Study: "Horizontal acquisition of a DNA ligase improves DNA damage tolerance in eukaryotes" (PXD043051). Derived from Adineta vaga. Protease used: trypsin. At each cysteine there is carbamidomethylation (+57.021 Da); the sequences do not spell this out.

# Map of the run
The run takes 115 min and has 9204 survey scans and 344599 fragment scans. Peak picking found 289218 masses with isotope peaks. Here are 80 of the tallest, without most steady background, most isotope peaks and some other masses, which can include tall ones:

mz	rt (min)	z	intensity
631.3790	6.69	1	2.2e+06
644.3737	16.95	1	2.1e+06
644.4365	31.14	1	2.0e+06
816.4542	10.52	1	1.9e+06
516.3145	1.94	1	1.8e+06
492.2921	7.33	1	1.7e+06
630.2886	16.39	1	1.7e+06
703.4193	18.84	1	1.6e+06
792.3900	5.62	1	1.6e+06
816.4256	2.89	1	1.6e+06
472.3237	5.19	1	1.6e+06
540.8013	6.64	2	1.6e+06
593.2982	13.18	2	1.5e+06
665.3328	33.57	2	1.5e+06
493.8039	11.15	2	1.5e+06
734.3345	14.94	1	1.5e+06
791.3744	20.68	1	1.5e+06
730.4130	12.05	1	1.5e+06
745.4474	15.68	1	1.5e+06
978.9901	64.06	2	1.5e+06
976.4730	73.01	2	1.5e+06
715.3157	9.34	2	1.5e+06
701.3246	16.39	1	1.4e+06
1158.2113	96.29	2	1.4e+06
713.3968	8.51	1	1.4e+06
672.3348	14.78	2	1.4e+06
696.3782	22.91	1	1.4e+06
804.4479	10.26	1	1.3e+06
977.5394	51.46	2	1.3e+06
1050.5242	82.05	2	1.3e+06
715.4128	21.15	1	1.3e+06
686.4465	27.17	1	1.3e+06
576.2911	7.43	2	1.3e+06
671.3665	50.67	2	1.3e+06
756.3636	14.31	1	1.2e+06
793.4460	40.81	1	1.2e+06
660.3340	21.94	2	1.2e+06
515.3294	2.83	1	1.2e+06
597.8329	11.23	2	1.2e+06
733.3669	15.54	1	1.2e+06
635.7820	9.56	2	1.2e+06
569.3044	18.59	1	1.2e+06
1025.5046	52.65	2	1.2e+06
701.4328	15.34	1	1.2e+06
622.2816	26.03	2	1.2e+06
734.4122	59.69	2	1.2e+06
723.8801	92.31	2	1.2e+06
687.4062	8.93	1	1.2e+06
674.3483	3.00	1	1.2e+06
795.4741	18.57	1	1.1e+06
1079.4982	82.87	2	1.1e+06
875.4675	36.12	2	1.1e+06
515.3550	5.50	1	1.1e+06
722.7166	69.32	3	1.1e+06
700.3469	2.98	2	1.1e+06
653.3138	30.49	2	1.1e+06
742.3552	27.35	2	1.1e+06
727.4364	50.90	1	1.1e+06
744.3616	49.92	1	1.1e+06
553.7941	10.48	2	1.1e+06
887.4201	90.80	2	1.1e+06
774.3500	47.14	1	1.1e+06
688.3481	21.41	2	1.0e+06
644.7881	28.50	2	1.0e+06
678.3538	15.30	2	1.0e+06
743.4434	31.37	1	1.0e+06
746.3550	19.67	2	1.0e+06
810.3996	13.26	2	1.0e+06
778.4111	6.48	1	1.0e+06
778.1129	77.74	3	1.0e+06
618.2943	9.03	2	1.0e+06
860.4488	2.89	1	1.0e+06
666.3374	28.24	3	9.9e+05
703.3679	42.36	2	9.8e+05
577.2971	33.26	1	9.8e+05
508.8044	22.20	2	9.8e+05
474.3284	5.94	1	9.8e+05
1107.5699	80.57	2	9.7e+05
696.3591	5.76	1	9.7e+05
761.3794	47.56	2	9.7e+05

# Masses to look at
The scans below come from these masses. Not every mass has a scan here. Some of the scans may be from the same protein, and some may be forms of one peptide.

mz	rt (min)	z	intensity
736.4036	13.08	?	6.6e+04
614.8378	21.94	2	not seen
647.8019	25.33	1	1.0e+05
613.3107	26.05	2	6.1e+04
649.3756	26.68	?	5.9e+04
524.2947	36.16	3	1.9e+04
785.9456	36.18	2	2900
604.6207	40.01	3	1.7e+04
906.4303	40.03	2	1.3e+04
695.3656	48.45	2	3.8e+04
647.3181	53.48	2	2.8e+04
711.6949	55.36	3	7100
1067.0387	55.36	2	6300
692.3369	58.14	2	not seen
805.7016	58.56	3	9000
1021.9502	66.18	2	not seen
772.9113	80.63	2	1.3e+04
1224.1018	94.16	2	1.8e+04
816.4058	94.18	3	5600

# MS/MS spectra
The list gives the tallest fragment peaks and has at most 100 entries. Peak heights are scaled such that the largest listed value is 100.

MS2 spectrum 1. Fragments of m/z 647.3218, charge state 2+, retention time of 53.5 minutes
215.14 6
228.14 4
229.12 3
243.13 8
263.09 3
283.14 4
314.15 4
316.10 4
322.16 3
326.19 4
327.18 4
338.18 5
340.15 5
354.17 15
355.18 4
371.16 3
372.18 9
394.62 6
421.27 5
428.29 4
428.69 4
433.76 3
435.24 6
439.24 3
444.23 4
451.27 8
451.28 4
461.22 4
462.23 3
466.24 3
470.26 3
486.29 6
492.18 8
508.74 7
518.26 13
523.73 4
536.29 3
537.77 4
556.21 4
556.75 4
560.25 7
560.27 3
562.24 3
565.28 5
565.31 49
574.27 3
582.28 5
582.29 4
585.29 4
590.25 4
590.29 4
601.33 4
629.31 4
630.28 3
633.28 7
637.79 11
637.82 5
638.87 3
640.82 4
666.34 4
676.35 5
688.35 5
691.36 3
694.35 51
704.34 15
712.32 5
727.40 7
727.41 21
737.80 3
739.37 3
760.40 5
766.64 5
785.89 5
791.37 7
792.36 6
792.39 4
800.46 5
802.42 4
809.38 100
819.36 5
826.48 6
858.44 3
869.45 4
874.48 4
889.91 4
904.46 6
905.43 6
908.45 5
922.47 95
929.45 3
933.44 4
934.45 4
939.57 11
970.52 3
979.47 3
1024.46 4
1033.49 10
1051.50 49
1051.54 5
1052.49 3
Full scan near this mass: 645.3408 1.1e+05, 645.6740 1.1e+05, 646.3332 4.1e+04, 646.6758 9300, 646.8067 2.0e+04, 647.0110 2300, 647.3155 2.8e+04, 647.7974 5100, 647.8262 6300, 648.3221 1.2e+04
Suggested sequence: ELELDENLYR - 99%
Identified fragments:
338.18 → y2 +YR
451.27 → y3 +L
565.31 → y4 +N
694.35 → y5 +E
809.38 → y6 +D
922.47 → y7 +L
1051.50 → y8 +E
243.13 → b2 +EL
676.35 → y5-H2O
791.37 → y6-H2O
792.36 → y6-NH3
904.46 → y7-H2O
905.43 → y7-NH3
1033.49 → y8-H2O
354.17 → b3-H2O
582.28 → b5-H2O
215.14 → a2
229.12 → int. LD

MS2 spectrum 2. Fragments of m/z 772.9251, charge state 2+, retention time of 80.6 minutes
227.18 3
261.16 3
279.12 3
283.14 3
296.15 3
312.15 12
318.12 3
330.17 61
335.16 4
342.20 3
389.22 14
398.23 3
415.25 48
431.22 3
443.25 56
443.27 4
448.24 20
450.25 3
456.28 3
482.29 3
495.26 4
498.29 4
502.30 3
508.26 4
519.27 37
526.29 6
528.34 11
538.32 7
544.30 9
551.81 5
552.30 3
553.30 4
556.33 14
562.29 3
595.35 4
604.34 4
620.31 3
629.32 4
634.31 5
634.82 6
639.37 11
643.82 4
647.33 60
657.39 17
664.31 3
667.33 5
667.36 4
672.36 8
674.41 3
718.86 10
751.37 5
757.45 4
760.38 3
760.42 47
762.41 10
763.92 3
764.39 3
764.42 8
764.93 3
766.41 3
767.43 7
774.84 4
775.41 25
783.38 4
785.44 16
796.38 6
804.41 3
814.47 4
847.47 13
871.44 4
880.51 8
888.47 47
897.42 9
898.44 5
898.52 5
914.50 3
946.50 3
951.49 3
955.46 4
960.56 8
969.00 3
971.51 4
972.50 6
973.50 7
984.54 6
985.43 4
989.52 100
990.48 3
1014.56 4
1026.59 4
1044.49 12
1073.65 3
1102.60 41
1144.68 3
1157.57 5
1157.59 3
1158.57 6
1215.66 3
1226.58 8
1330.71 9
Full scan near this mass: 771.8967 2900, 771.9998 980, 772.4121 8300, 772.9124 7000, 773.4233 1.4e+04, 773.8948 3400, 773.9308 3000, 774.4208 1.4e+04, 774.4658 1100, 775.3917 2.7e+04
Suggested sequence: LTDIITQLQALCR - 99%
Identified fragments:
335.16 → y2 +CR
448.24 → y3 +L
519.27 → y4 +A
647.33 → y5 +Q
760.42 → y6 +L
888.47 → y7 +Q
989.52 → y8 +T
495.26 → y8^2
1102.60 → y9 +I
551.81 → y9^2
1330.71 → y11 +DI
330.17 → b3 +LTD
443.25 → b4 +I
556.33 → b5 +I
657.39 → b6 +T
785.44 → b7 +Q
898.52 → b8 +L
1026.59 → b9 +Q
318.12 → y2-NH3
871.44 → y7-NH3
971.51 → y8-H2O
972.50 → y8-NH3
312.15 → b3-H2O
538.32 → b5-H2O
639.37 → b6-H2O
767.43 → b7-H2O
880.51 → b8-H2O
415.25 → a4
528.34 → a5
757.45 → a7
763.92 → prec-H2O^2
764.42 → prec-NH3^2
227.18 → int. II
342.20 → int. DII
456.28 → int. IITQ
973.50 → y8-NH3 isotope

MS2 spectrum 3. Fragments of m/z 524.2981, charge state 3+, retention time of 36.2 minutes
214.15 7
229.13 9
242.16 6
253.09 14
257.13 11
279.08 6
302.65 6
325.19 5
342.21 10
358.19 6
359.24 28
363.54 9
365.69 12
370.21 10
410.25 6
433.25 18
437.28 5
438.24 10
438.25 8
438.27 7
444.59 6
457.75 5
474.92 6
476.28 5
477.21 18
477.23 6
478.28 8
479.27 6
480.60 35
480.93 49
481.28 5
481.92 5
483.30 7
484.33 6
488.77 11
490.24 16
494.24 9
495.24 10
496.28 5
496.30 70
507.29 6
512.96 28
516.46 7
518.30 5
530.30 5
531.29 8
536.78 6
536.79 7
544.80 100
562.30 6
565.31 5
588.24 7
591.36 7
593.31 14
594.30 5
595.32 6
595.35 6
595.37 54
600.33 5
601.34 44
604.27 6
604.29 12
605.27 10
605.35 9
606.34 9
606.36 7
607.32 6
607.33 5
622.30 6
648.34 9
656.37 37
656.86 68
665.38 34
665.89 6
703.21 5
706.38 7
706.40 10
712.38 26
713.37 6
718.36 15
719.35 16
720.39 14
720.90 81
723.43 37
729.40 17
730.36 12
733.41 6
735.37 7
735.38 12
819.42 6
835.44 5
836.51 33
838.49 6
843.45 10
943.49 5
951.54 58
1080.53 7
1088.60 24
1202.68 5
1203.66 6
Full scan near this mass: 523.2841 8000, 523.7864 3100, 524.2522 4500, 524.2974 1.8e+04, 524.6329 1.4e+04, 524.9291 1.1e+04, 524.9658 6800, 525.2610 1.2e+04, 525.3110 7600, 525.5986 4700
Suggested sequence: IQQIHDLQVHLAR - 99%
Identified fragments:
359.24 → y3 +LAR
496.30 → y4 +H
595.37 → y5 +V
723.43 → y6 +Q
836.51 → y7 +L
951.54 → y8 +D
476.28 → y8^2
1088.60 → y9 +H
544.80 → y9^2
601.34 → y10^2 +I
665.38 → y11^2 +Q
729.40 → y12^2 +Q
370.21 → b3 +IQQ
483.30 → b4 +I
735.38 → b6 +HD
488.77 → b8^2 +LQ
229.13 → y2-NH3
479.27 → y4-NH3
706.40 → y6-NH3
410.25 → y7-NH3^2
656.37 → y11-H2O^2
656.86 → y11-NH3^2
720.39 → y12-H2O^2
720.90 → y12-NH3^2
718.36 → b6-NH3
214.15 → a2
342.21 → a3
518.30 → prec-H2O^3
253.09 → int. HD
257.13 → int. QQ
478.28 → int. LQVH
494.24 → int. QIHD

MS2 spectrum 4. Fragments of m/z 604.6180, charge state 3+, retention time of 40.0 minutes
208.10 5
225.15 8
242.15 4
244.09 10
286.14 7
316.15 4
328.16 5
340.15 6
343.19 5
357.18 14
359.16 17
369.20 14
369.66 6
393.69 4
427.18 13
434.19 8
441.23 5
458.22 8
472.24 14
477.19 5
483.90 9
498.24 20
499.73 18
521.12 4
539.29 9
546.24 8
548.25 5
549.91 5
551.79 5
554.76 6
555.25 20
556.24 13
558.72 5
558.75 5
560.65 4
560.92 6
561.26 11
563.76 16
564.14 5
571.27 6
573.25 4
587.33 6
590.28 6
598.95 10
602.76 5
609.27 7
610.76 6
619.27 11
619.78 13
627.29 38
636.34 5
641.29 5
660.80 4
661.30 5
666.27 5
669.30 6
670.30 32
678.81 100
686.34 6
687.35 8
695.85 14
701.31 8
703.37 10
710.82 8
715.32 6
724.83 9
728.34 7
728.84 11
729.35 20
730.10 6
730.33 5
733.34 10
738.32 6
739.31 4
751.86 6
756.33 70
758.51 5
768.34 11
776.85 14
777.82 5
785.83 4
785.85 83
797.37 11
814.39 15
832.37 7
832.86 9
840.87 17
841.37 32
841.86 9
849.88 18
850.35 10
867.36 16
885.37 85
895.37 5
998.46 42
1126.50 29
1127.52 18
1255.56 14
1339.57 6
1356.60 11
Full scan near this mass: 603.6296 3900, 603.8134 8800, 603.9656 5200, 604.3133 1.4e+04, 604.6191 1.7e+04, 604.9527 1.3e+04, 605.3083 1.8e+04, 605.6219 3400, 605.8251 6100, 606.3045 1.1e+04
Suggested sequence: LQDVTEQLEEEEHGR - 99%
Identified fragments:
369.20 → y3 +HGR
498.24 → y4 +E
627.29 → y5 +E
756.33 → y6 +E
885.37 → y7 +E
998.46 → y8 +L
499.73 → y8^2
1126.50 → y9 +Q
563.76 → y9^2
1255.56 → y10 +E
1356.60 → y11 +T
678.81 → y11^2
728.34 → y12^2 +V
785.85 → y13^2 +D
849.88 → y14^2 +Q
242.15 → b2 +LQ
357.18 → b3 +D
686.34 → b6 +VTE
814.39 → b7 +Q
609.27 → y5-H2O
738.32 → y6-H2O
739.31 → y6-NH3
369.66 → y6-H2O^2
867.36 → y7-H2O
434.19 → y7-H2O^2
554.76 → y9-H2O^2
555.25 → y9-NH3^2
619.27 → y10-H2O^2
619.78 → y10-NH3^2
1339.57 → y11-NH3
670.30 → y11-NH3^2
776.85 → y13-H2O^2
840.87 → y14-H2O^2
841.37 → y14-NH3^2
340.15 → b3-NH3
539.29 → b5-H2O
669.30 → b6-NH3
797.37 → b7-NH3
598.95 → prec-NH3^3
244.09 → int. QD
359.16 → int. TEQ
458.22 → int. VTEQ
472.24 → int. TEQL
728.84 → y12^2 isotope

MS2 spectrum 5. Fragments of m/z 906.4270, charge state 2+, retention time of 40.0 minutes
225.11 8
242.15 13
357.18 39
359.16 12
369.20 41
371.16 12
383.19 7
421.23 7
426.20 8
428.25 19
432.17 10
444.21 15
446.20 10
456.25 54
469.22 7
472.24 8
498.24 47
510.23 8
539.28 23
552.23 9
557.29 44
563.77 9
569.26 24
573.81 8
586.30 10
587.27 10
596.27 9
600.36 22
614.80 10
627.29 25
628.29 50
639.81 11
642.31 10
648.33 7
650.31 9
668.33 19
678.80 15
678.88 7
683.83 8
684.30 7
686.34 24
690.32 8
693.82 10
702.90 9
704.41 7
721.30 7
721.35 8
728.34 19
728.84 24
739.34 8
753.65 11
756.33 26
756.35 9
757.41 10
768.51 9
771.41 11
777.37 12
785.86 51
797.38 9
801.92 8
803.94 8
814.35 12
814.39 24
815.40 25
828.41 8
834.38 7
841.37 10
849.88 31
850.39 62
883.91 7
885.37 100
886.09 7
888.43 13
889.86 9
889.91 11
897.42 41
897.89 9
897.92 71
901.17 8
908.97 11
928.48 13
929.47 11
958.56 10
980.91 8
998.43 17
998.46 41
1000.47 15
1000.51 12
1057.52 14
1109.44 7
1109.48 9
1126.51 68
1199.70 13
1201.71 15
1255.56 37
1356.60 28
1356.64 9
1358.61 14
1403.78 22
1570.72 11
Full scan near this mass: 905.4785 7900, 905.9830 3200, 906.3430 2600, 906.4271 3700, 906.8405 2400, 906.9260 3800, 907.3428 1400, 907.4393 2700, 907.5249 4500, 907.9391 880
The same neutral mass as scan 4, in a different charge state and at about the same time. Recurring here: that scan's y9, y9^2, y10, y11, y11^2, y12^2, y13^2 and y14^2.
Suggested sequence: LQDVTEQLEEEEHGR - 99%
Identified fragments:
369.20 → y3 +HGR
498.24 → y4 +E
627.29 → y5 +E
756.33 → y6 +E
885.37 → y7 +E
998.46 → y8 +L
1126.51 → y9 +Q
563.77 → y9^2
1255.56 → y10 +E
628.29 → y10^2
1356.60 → y11 +T
678.80 → y11^2
728.34 → y12^2 +V
1570.72 → y13 +D
785.86 → y13^2
849.88 → y14^2 +Q
242.15 → b2 +LQ
357.18 → b3 +D
456.25 → b4 +V
557.29 → b5 +T
686.34 → b6 +E
814.39 → b7 +Q
1109.48 → y9-NH3
841.37 → y14-NH3^2
539.28 → b5-H2O
668.33 → b6-H2O
428.25 → a4
897.42 → prec-H2O^2
897.92 → prec-NH3^2
359.16 → int. TEQ
444.21 → int. QDVT
472.24 → int. TEQL
728.84 → y12^2 isotope
815.40 → b7 isotope

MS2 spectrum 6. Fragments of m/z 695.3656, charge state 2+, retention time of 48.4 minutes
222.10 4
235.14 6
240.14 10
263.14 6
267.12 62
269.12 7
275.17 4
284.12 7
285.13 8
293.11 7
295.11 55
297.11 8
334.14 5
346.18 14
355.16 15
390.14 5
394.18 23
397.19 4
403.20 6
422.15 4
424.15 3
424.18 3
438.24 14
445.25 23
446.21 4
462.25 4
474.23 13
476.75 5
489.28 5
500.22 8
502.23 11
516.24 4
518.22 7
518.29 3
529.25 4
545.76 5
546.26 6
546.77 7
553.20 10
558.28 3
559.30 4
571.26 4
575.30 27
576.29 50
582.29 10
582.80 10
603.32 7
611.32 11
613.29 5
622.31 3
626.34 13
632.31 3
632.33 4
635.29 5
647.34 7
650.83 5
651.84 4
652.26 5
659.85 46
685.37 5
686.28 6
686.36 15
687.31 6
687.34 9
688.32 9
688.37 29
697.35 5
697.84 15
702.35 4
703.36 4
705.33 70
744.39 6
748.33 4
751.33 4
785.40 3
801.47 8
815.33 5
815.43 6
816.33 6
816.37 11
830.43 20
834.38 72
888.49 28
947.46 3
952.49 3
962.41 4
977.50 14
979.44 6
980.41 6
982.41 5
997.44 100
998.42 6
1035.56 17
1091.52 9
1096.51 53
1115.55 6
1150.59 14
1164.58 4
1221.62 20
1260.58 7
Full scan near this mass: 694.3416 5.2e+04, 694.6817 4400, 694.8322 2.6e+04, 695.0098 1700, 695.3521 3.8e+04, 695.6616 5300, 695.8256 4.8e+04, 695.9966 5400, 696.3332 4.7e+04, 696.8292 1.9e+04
Suggested sequence: APADFSIIHYAGK - 99%
Identified fragments:
275.17 → y3 +AGK
438.24 → y4 +Y
575.30 → y5 +H
688.37 → y6 +I
801.47 → y7 +I
888.49 → y8 +S
1035.56 → y9 +F
518.29 → y9^2
1150.59 → y10 +D
1221.62 → y11 +A
611.32 → y11^2
659.85 → y12^2 +P
240.14 → b3 +APA
355.16 → b4 +D
502.23 → b5 +F
702.35 → b7 +SI
815.43 → b8 +I
952.49 → b9 +H
476.75 → b9^2
1115.55 → b10 +Y
558.28 → b10^2
622.31 → b12^2 +AG
650.83 → y12-H2O^2
571.26 → b6-H2O
613.29 → b12-H2O^2
474.23 → a5
686.36 → prec-H2O^2
284.12 → int. PAD
334.14 → int. ADF
518.22 → int. PADFS
Likely co-fragmented peptide: MYVYEEMVNGR (2+), giving b2 295.11, y3 346.18, b3 394.18, y4 445.25, y5 576.29, b5 686.28, y6 705.33, b6 815.33, y7 834.38, y8 997.44, y9 1096.51

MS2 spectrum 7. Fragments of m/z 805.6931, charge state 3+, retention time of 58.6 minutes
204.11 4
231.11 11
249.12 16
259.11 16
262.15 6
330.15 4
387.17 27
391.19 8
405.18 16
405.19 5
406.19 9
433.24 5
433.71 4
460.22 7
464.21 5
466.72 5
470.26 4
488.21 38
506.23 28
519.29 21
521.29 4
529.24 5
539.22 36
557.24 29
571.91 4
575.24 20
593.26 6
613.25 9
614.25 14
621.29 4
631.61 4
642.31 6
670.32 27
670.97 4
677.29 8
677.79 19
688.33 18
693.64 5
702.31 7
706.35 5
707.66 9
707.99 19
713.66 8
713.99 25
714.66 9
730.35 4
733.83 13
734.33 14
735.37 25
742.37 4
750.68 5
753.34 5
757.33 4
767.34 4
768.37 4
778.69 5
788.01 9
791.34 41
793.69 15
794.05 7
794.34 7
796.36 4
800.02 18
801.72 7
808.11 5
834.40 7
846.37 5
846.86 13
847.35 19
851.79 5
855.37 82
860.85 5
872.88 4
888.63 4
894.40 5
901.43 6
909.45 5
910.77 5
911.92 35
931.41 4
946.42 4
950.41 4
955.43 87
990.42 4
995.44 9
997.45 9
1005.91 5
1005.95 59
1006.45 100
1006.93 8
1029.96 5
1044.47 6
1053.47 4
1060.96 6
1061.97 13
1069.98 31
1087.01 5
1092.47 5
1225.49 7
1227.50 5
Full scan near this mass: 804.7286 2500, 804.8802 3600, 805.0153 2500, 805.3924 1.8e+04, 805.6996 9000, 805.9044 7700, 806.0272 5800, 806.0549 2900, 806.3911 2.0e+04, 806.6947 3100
Suggested sequence: EFQTSIQDLQDDMESEKESR - 99%
Identified fragments:
262.15 → y2 +SR
391.19 → y3 +E
519.29 → y4 +K
735.37 → y6 +SE
995.44 → y8 +ME
1225.49 → y10 +DD
613.25 → y10^2
677.29 → y11^2 +Q
733.83 → y12^2 +L
791.34 → y13^2 +D
855.37 → y14^2 +Q
911.92 → y15^2 +I
955.43 → y16^2 +S
1005.95 → y17^2 +T
670.97 → y17^3
1069.98 → y18^2 +Q
713.66 → y18^3
405.18 → b3 +EFQ
506.23 → b4 +T
593.26 → b5 +S
706.35 → b6 +I
834.40 → b7 +Q
1092.47 → y9-H2O
846.37 → y14-H2O^2
846.86 → y14-NH3^2
946.42 → y16-H2O^2
997.45 → y17-NH3^2
1060.96 → y18-H2O^2
259.11 → b2-H2O
387.17 → b3-H2O
488.21 → b4-H2O
575.24 → b5-H2O
688.33 → b6-H2O
931.41 → b8-H2O
249.12 → a2
800.02 → prec-NH3^3
470.26 → int. IQDL
734.33 → y12^2 isotope
847.35 → y14-NH3^2 isotope
1006.45 → y17^2 isotope

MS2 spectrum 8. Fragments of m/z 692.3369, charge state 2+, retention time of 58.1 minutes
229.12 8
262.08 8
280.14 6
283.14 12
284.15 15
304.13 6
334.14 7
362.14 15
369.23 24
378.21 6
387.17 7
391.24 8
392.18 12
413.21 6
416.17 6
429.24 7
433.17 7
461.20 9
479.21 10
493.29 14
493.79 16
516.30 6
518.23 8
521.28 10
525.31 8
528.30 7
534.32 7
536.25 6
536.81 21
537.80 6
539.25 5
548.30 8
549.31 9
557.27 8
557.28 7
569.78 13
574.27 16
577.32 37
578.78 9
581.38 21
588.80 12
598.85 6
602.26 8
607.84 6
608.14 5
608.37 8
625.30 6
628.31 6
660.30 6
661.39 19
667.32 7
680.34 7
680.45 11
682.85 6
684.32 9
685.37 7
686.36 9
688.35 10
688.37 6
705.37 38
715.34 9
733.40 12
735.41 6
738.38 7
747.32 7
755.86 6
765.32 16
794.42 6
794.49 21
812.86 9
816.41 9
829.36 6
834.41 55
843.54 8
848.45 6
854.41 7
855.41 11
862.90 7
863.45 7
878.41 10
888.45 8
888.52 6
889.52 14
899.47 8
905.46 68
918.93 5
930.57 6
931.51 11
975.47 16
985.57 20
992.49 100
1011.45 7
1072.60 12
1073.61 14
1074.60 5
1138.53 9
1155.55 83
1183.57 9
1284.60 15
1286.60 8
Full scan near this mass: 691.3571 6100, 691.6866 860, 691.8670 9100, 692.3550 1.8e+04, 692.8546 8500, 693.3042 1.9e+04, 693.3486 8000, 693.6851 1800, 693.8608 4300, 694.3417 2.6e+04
Suggested sequence: VEYSAEQWLMK - 99%
Identified fragments:
391.24 → y3 +LMK
577.32 → y4 +W
705.37 → y5 +Q
834.41 → y6 +E
905.46 → y7 +A
992.49 → y8 +S
1155.55 → y9 +Y
1284.60 → y10 +E
229.12 → b2 +VE
392.18 → b3 +Y
479.21 → b4 +S
688.35 → y5-NH3
816.41 → y6-H2O
975.47 → y8-NH3
1138.53 → y9-NH3
461.20 → b4-H2O
557.27 → int. EQWL
Likely co-fragmented peptide: FYSPNILAVGSSK (2+), giving y7 661.39, y9 888.52, y10 985.57, y11 1072.60

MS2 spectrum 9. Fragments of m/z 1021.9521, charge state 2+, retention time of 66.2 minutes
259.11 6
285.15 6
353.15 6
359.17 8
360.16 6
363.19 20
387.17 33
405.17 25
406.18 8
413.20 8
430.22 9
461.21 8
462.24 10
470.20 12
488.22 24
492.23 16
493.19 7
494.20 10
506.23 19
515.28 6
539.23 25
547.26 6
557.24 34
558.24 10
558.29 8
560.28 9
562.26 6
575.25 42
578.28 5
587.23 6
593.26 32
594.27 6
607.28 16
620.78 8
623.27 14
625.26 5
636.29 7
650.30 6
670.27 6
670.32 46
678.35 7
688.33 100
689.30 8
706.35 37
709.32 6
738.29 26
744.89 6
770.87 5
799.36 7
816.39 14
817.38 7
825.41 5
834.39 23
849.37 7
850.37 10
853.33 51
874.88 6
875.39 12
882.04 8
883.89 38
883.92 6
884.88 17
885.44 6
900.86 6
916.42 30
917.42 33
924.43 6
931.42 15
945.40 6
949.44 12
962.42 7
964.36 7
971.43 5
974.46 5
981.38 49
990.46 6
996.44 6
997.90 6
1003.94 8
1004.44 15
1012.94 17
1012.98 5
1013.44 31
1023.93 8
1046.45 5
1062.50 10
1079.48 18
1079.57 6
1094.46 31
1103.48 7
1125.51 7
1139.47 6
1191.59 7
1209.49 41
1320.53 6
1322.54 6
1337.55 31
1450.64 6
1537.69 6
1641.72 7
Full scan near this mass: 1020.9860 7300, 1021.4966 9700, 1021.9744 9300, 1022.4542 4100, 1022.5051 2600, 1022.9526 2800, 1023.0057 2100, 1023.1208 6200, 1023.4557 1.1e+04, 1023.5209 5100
Compared with scan 7, this peptide measures about 372.17 Da lighter. Recurring here: scan 7's b3, b4, b5, b6 and b7. Shifted by that mass, divided by the ion's charge: that scan's y6 to 363.19 (y3 here), y8 to 623.27 (y5 here), y10 to 853.33 (y7 here), y18^2 to 883.89 (y15^2 here).
Suggested sequence: EFQTSIQDLQDDMESEK - 99%
Identified fragments:
363.19 → y3 +SEK
492.23 → y4 +E
623.27 → y5 +M
738.29 → y6 +D
853.33 → y7 +D
981.38 → y8 +Q
1094.46 → y9 +L
1209.49 → y10 +D
1337.55 → y11 +Q
1450.64 → y12 +I
1537.69 → y13 +S
883.89 → y15^2 +QT
405.17 → b3 +EFQ
506.23 → b4 +T
593.26 → b5 +S
706.35 → b6 +I
834.39 → b7 +Q
949.44 → b8 +D
1062.50 → b9 +L
964.36 → y8-NH3
539.23 → y9-NH3^2
1320.53 → y11-NH3
874.88 → y15-H2O^2
875.39 → y15-NH3^2
259.11 → b2-H2O
387.17 → b3-H2O
488.22 → b4-H2O
575.25 → b5-H2O
688.33 → b6-H2O
689.30 → b6-NH3
816.39 → b7-H2O
817.38 → b7-NH3
931.42 → b8-H2O
678.35 → a6
1012.94 → prec-H2O^2
1013.44 → prec-NH3^2

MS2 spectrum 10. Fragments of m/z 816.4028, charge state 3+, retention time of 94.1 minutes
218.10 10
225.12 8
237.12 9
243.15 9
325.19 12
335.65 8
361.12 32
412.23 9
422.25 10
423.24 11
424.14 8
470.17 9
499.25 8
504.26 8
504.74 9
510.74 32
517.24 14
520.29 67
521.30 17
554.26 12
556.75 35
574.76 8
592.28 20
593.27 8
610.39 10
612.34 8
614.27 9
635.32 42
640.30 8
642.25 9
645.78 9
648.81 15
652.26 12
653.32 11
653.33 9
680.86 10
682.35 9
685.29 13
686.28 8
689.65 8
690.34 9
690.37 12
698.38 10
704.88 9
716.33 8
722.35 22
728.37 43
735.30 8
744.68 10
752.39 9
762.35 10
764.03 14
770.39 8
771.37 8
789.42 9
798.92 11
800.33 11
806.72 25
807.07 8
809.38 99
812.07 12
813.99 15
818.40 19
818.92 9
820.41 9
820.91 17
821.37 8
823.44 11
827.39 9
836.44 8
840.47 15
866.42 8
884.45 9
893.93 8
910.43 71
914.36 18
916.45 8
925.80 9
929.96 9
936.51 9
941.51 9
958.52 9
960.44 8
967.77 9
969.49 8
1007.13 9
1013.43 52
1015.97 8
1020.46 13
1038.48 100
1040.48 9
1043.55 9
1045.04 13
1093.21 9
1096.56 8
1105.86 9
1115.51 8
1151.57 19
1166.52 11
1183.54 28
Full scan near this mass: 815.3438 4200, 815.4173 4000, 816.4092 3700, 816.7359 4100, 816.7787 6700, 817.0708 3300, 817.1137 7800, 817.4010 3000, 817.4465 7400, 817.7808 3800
Suggested sequence: NMDPLNDNVVALLQTSSDPFTR - 99%
Identified fragments:
423.24 → y3 +FTR
520.29 → y4 +P
635.32 → y5 +D
722.35 → y6 +S
809.38 → y7 +S
910.43 → y8 +T
1038.48 → y9 +Q
1151.57 → y10 +L
361.12 → b3 +NMD
685.29 → b6 +PLN
800.33 → b7 +D
914.36 → b8 +N
1013.43 → b9 +V
1183.54 → b11 +VA
510.74 → y9-H2O^2
929.96 → y17-H2O^2
1166.52 → b11-NH3
218.10 → a2
554.26 → int. PLNDN

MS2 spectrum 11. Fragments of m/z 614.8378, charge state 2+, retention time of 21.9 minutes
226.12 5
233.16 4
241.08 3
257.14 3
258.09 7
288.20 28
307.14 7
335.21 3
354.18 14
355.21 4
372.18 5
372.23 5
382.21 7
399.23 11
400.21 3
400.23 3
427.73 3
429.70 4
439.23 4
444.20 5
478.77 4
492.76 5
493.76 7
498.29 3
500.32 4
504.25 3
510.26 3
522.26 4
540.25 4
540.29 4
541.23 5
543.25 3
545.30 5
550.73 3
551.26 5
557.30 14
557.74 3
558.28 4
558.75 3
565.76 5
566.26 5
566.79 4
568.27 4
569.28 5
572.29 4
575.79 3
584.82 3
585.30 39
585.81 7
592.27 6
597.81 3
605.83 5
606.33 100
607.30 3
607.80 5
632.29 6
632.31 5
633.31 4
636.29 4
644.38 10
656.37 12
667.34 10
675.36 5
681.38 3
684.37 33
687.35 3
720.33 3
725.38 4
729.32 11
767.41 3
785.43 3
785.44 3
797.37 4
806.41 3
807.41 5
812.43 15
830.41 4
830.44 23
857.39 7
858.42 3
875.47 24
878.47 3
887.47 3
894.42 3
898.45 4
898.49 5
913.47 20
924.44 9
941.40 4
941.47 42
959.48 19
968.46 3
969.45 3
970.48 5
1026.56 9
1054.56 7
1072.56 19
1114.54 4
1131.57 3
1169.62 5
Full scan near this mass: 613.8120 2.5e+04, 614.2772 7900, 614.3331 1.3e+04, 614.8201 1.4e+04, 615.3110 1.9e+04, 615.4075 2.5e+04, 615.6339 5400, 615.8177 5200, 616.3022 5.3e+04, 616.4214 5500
Suggested sequence: RLEGEVQELR - 99%
Identified fragments:
288.20 → y2 +LR
545.30 → y4 +QE
644.38 → y5 +V
830.44 → y7 +GE
959.48 → y8 +E
1072.56 → y9 +L
585.30 → b5
684.37 → b6 +V
812.43 → b7 +Q
941.47 → b8 +E
1054.56 → b9 +L
382.21 → b3-NH3
439.23 → b4-NH3
568.27 → b5-NH3
667.34 → b6-NH3
924.44 → b8-NH3
656.37 → a6
913.47 → a8
1026.56 → a9
605.83 → prec-H2O^2
606.33 → prec-NH3^2

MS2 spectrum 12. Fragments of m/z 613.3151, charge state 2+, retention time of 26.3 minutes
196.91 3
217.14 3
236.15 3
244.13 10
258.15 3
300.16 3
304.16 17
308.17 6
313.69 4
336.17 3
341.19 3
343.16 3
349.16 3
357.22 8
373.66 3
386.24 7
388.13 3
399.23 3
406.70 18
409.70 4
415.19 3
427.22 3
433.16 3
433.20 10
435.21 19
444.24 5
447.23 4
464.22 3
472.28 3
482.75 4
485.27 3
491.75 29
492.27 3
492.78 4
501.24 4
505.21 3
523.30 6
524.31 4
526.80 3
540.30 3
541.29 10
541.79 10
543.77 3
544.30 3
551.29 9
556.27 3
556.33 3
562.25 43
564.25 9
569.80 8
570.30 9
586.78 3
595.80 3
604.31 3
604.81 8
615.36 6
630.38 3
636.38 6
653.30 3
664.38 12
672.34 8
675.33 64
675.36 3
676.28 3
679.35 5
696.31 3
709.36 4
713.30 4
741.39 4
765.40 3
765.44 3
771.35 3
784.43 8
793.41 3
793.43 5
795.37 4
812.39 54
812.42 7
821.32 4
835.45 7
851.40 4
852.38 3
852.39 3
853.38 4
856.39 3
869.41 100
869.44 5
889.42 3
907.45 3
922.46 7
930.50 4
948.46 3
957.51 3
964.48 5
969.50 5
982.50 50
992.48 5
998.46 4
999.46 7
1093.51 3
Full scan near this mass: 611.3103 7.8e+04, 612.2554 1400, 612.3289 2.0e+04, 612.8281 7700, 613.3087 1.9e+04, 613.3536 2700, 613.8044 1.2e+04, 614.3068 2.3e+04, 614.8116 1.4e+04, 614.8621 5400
Suggested sequence: SGVLGHLEEER - 99%
Identified fragments:
304.16 → y2 +ER
433.20 → y3 +E
562.25 → y4 +E
675.33 → y5 +L
812.39 → y6 +H
406.70 → y6^2
869.41 → y7 +G
435.21 → y7^2
982.50 → y8 +L
491.75 → y8^2
541.29 → y9^2 +V
569.80 → y10^2 +G
244.13 → b3 +SGV
357.22 → b4 +L
551.29 → b6 +GH
664.38 → b7 +L
793.43 → b8 +E
922.46 → b9 +E
415.19 → y3-H2O
795.37 → y6-NH3
851.40 → y7-H2O
852.39 → y7-NH3
964.48 → y8-H2O
482.75 → y8-H2O^2
523.30 → a6
636.38 → a7
604.31 → prec-H2O^2
308.17 → int. LGH
388.13 → int. EEE
541.79 → y9^2 isotope

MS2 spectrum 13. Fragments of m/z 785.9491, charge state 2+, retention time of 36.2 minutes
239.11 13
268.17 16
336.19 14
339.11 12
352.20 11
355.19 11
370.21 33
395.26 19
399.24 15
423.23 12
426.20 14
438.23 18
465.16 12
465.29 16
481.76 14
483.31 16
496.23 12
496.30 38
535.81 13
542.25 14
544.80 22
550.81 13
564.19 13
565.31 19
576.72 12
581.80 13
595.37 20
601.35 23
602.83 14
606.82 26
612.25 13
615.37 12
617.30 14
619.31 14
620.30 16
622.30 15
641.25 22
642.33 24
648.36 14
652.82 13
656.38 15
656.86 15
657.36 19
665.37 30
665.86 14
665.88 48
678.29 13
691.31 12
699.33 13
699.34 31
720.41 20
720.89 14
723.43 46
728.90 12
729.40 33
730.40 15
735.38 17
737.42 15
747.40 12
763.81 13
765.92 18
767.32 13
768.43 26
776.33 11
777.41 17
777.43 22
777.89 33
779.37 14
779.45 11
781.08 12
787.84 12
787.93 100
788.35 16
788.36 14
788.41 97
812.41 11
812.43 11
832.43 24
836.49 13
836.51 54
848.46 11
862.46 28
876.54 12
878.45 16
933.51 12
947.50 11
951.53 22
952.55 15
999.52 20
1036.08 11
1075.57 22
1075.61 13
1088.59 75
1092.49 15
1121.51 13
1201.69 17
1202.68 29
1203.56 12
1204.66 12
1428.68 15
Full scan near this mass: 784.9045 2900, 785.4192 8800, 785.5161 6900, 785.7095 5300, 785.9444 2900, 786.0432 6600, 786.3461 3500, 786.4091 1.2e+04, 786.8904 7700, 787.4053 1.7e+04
The same neutral mass as scan 3, in a different charge state and at about the same time. Shared peaks include scan 3's y6, y7, y8, y9, y9^2, y10^2, y11^2 and y12^2.
Suggested sequence: IQQIHDLQVHLAR - 99%
Identified fragments:
496.30 → y4
595.37 → y5 +V
723.43 → y6 +Q
836.51 → y7 +L
951.53 → y8 +D
1088.59 → y9 +H
544.80 → y9^2
1201.69 → y10 +I
601.35 → y10^2
665.37 → y11^2 +Q
729.40 → y12^2 +Q
370.21 → b3 +IQQ
735.38 → b6 +IHD
848.46 → b7 +L
1075.61 → b9 +QV
606.82 → b10^2 +H
656.38 → y11-H2O^2
656.86 → y11-NH3^2
720.41 → y12-H2O^2
720.89 → y12-NH3^2
352.20 → b3-H2O
465.29 → b4-H2O
777.43 → prec-NH3^2
657.36 → y11-NH3^2 isotope

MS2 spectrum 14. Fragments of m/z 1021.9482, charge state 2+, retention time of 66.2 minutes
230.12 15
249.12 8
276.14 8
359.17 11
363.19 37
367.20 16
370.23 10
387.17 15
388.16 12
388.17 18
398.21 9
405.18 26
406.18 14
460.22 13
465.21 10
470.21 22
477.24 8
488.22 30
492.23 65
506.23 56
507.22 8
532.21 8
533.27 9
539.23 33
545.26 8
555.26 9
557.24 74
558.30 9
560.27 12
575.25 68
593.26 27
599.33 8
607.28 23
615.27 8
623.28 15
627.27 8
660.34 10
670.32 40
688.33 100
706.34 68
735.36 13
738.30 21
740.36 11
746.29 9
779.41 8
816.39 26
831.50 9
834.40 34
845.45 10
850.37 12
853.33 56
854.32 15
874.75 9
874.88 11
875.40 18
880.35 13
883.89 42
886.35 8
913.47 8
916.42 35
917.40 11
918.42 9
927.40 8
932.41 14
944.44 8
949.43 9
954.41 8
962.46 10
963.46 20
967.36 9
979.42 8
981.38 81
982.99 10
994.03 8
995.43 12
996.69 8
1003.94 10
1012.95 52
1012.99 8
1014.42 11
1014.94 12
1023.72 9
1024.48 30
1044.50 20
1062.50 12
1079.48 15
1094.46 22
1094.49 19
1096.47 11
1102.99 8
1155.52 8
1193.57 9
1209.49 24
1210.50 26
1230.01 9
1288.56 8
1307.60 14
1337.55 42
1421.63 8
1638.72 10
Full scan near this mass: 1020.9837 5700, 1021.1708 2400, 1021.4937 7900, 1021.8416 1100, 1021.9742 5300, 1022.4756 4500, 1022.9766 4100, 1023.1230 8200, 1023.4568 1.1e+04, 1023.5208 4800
Same precursor as scan 9 and at about the same time. Shared peaks include that scan's y5, y6, y7, y8, y9, y10, y11 and y15^2.
Suggested sequence: EFQTSIQDLQDDMESEK - 99%
Identified fragments:
363.19 → y3 +SEK
492.23 → y4 +E
623.28 → y5 +M
738.30 → y6 +D
853.33 → y7 +D
981.38 → y8 +Q
1094.46 → y9 +L
1209.49 → y10 +D
1337.55 → y11 +Q
1638.72 → y14 +TSI
883.89 → y15^2 +Q
405.18 → b3 +EFQ
506.23 → b4 +T
593.26 → b5 +S
706.34 → b6 +I
834.40 → b7 +Q
949.43 → b8 +D
1062.50 → b9 +L
539.23 → y9-NH3^2
874.88 → y15-H2O^2
387.17 → b3-H2O
488.22 → b4-H2O
575.25 → b5-H2O
688.33 → b6-H2O
816.39 → b7-H2O
932.41 → b8-NH3
1044.50 → b9-H2O
1288.56 → b11-NH3
249.12 → a2
1012.95 → prec-H2O^2
230.12 → int. QT
1210.50 → y10 isotope

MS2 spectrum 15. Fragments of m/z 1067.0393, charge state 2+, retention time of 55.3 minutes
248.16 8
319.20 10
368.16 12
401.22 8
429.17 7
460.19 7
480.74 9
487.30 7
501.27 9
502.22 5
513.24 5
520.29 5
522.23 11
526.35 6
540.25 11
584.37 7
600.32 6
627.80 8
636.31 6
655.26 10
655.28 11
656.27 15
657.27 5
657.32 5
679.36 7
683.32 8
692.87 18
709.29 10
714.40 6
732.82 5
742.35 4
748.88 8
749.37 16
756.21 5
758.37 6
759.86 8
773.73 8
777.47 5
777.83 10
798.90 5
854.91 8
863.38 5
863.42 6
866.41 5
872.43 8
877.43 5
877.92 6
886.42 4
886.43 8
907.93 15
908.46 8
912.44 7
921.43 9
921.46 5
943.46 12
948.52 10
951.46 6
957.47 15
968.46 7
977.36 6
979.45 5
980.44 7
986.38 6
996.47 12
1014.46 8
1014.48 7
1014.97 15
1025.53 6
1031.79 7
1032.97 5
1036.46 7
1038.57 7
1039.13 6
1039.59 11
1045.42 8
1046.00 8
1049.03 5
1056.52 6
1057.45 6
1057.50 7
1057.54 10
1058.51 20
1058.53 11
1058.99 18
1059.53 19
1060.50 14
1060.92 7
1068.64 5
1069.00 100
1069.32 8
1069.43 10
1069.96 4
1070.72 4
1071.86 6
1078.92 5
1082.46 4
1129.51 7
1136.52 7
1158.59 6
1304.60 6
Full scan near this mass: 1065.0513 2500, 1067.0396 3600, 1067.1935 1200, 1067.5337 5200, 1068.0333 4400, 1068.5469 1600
Suggested sequence: REEELTQAVTNIETEAATK - 99%
Identified fragments:
248.16 → y2 +TK
319.20 → y3 +A
749.37 → y7
657.32 → b5
758.37 → b6 +T
886.42 → b7 +Q
957.47 → b8 +A
1056.52 → b9 +V
636.31 → b11^2 +TN
692.87 → b12^2 +I
872.43 → b15^2 +ETE
907.93 → b16^2 +A
943.46 → b17^2 +A
501.27 → y5-H2O
1059.53 → y10-H2O
1060.50 → y10-NH3
1158.59 → y11-H2O
679.36 → y13-H2O^2
627.80 → b11-NH3^2
798.90 → b14-H2O^2
863.42 → b15-H2O^2
1058.53 → prec-NH3^2

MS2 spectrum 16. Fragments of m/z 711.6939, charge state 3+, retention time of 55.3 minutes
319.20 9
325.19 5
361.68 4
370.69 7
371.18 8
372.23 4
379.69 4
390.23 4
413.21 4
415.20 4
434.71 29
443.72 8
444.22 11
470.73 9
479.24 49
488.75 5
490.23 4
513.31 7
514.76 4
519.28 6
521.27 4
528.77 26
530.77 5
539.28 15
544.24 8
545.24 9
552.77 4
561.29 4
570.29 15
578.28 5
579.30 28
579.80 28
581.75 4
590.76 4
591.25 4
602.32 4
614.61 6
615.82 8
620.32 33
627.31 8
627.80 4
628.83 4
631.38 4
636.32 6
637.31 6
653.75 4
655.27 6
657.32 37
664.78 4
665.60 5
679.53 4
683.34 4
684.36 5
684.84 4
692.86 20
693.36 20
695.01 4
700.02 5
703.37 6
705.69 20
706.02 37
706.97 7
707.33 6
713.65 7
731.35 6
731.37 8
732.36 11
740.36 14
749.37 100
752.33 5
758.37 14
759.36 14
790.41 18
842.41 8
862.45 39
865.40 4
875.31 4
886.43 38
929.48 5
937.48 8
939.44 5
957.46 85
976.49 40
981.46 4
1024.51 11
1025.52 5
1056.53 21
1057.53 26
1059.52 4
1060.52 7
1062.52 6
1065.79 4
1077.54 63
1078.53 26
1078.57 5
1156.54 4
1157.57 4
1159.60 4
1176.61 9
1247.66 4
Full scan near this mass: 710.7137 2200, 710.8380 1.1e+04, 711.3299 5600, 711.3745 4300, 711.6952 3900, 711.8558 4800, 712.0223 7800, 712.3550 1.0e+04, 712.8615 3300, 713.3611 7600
Same neutral mass as scan 15, at another charge and at about the same time. Recurring here: scan 15's b6, b7, b8, b9, b11^2, b12^2, y3 and y7.
Suggested sequence: REEELTQAVTNIETEAATK - 99%
Identified fragments:
319.20 → y3 +ATK
390.23 → y4 +A
519.28 → y5 +E
620.32 → y6 +T
749.37 → y7 +E
862.45 → y8 +I
976.49 → y9 +N
488.75 → y9^2
1077.54 → y10 +T
539.28 → y10^2
1176.61 → y11 +V
1247.66 → y12 +A
415.20 → b3 +REE
544.24 → b4 +E
657.32 → b5 +L
758.37 → b6 +T
379.69 → b6^2
886.43 → b7 +Q
443.72 → b7^2
957.46 → b8 +A
479.24 → b8^2
1056.53 → b9 +V
528.77 → b9^2
1157.57 → b10 +T
579.30 → b10^2
636.32 → b11^2 +N
692.86 → b12^2 +I
602.32 → y6-H2O
731.35 → y7-H2O
1059.52 → y10-H2O
1060.52 → y10-NH3
530.77 → y10-NH3^2
579.80 → y11-H2O^2
615.82 → y12-NH3^2
740.36 → b6-H2O
370.69 → b6-H2O^2
434.71 → b7-H2O^2
470.73 → b8-NH3^2
570.29 → b10-H2O^2
627.31 → b11-H2O^2
627.80 → b11-NH3^2
705.69 → prec-H2O^3
706.02 → prec-NH3^3
693.36 → b12^2 isotope
1057.53 → b9 isotope

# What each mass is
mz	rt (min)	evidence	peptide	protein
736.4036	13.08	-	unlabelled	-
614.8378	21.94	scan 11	RLEGEVQELR	Myosin heavy chain (A0A818J675)
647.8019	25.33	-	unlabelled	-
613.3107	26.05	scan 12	SGVLGHLEEER	Myosin heavy chain (A0A818J675)
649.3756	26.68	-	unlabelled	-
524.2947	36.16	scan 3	IQQIHDLQVHLAR	Myosin heavy chain (A0A818J675)
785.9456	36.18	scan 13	IQQIHDLQVHLAR	Myosin heavy chain (A0A818J675)
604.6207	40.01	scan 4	LQDVTEQLEEEEHGR	Myosin heavy chain (A0A818J675)
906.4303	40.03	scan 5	LQDVTEQLEEEEHGR	Myosin heavy chain (A0A818J675)
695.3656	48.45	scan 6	APADFSIIHYAGK	Myosin heavy chain (A0A818J675)
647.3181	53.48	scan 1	ELELDENLYR	Myosin heavy chain (A0A818J675)
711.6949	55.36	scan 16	REEELTQAVTNIETEAATK	Myosin heavy chain (A0A818J675)
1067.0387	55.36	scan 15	REEELTQAVTNIETEAATK	Myosin heavy chain (A0A818J675)
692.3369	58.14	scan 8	VEYSAEQWLMK	Myosin heavy chain (A0A818J675)
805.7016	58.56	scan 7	EFQTSIQDLQDDMESEKESR	Myosin heavy chain (A0A818J675)
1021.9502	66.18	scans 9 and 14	EFQTSIQDLQDDMESEK	Myosin heavy chain (A0A818J675)
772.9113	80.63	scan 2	LTDIITQLQALCR	Myosin heavy chain (A0A818J675)
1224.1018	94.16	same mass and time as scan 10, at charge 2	NMDPLNDNVVALLQTSSDPFTR	Myosin heavy chain (A0A818J675)
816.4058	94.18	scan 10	NMDPLNDNVVALLQTSSDPFTR	Myosin heavy chain (A0A818J675)

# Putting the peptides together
- Scans 1, 2, 3, 4, 5, 6, 7, 8, 9, 10, 11, 12, 13, 14, 15 and 16: 12 peptides of Myosin heavy chain (IZO911_LOCUS38356, A0A818J675, Adineta steineri). These scans cover residues 609-654, 810-819, 829-839, 843-855, 1009-1023, 1116-1125, 1132-1163 and 1172-1191 of its 2039 residues.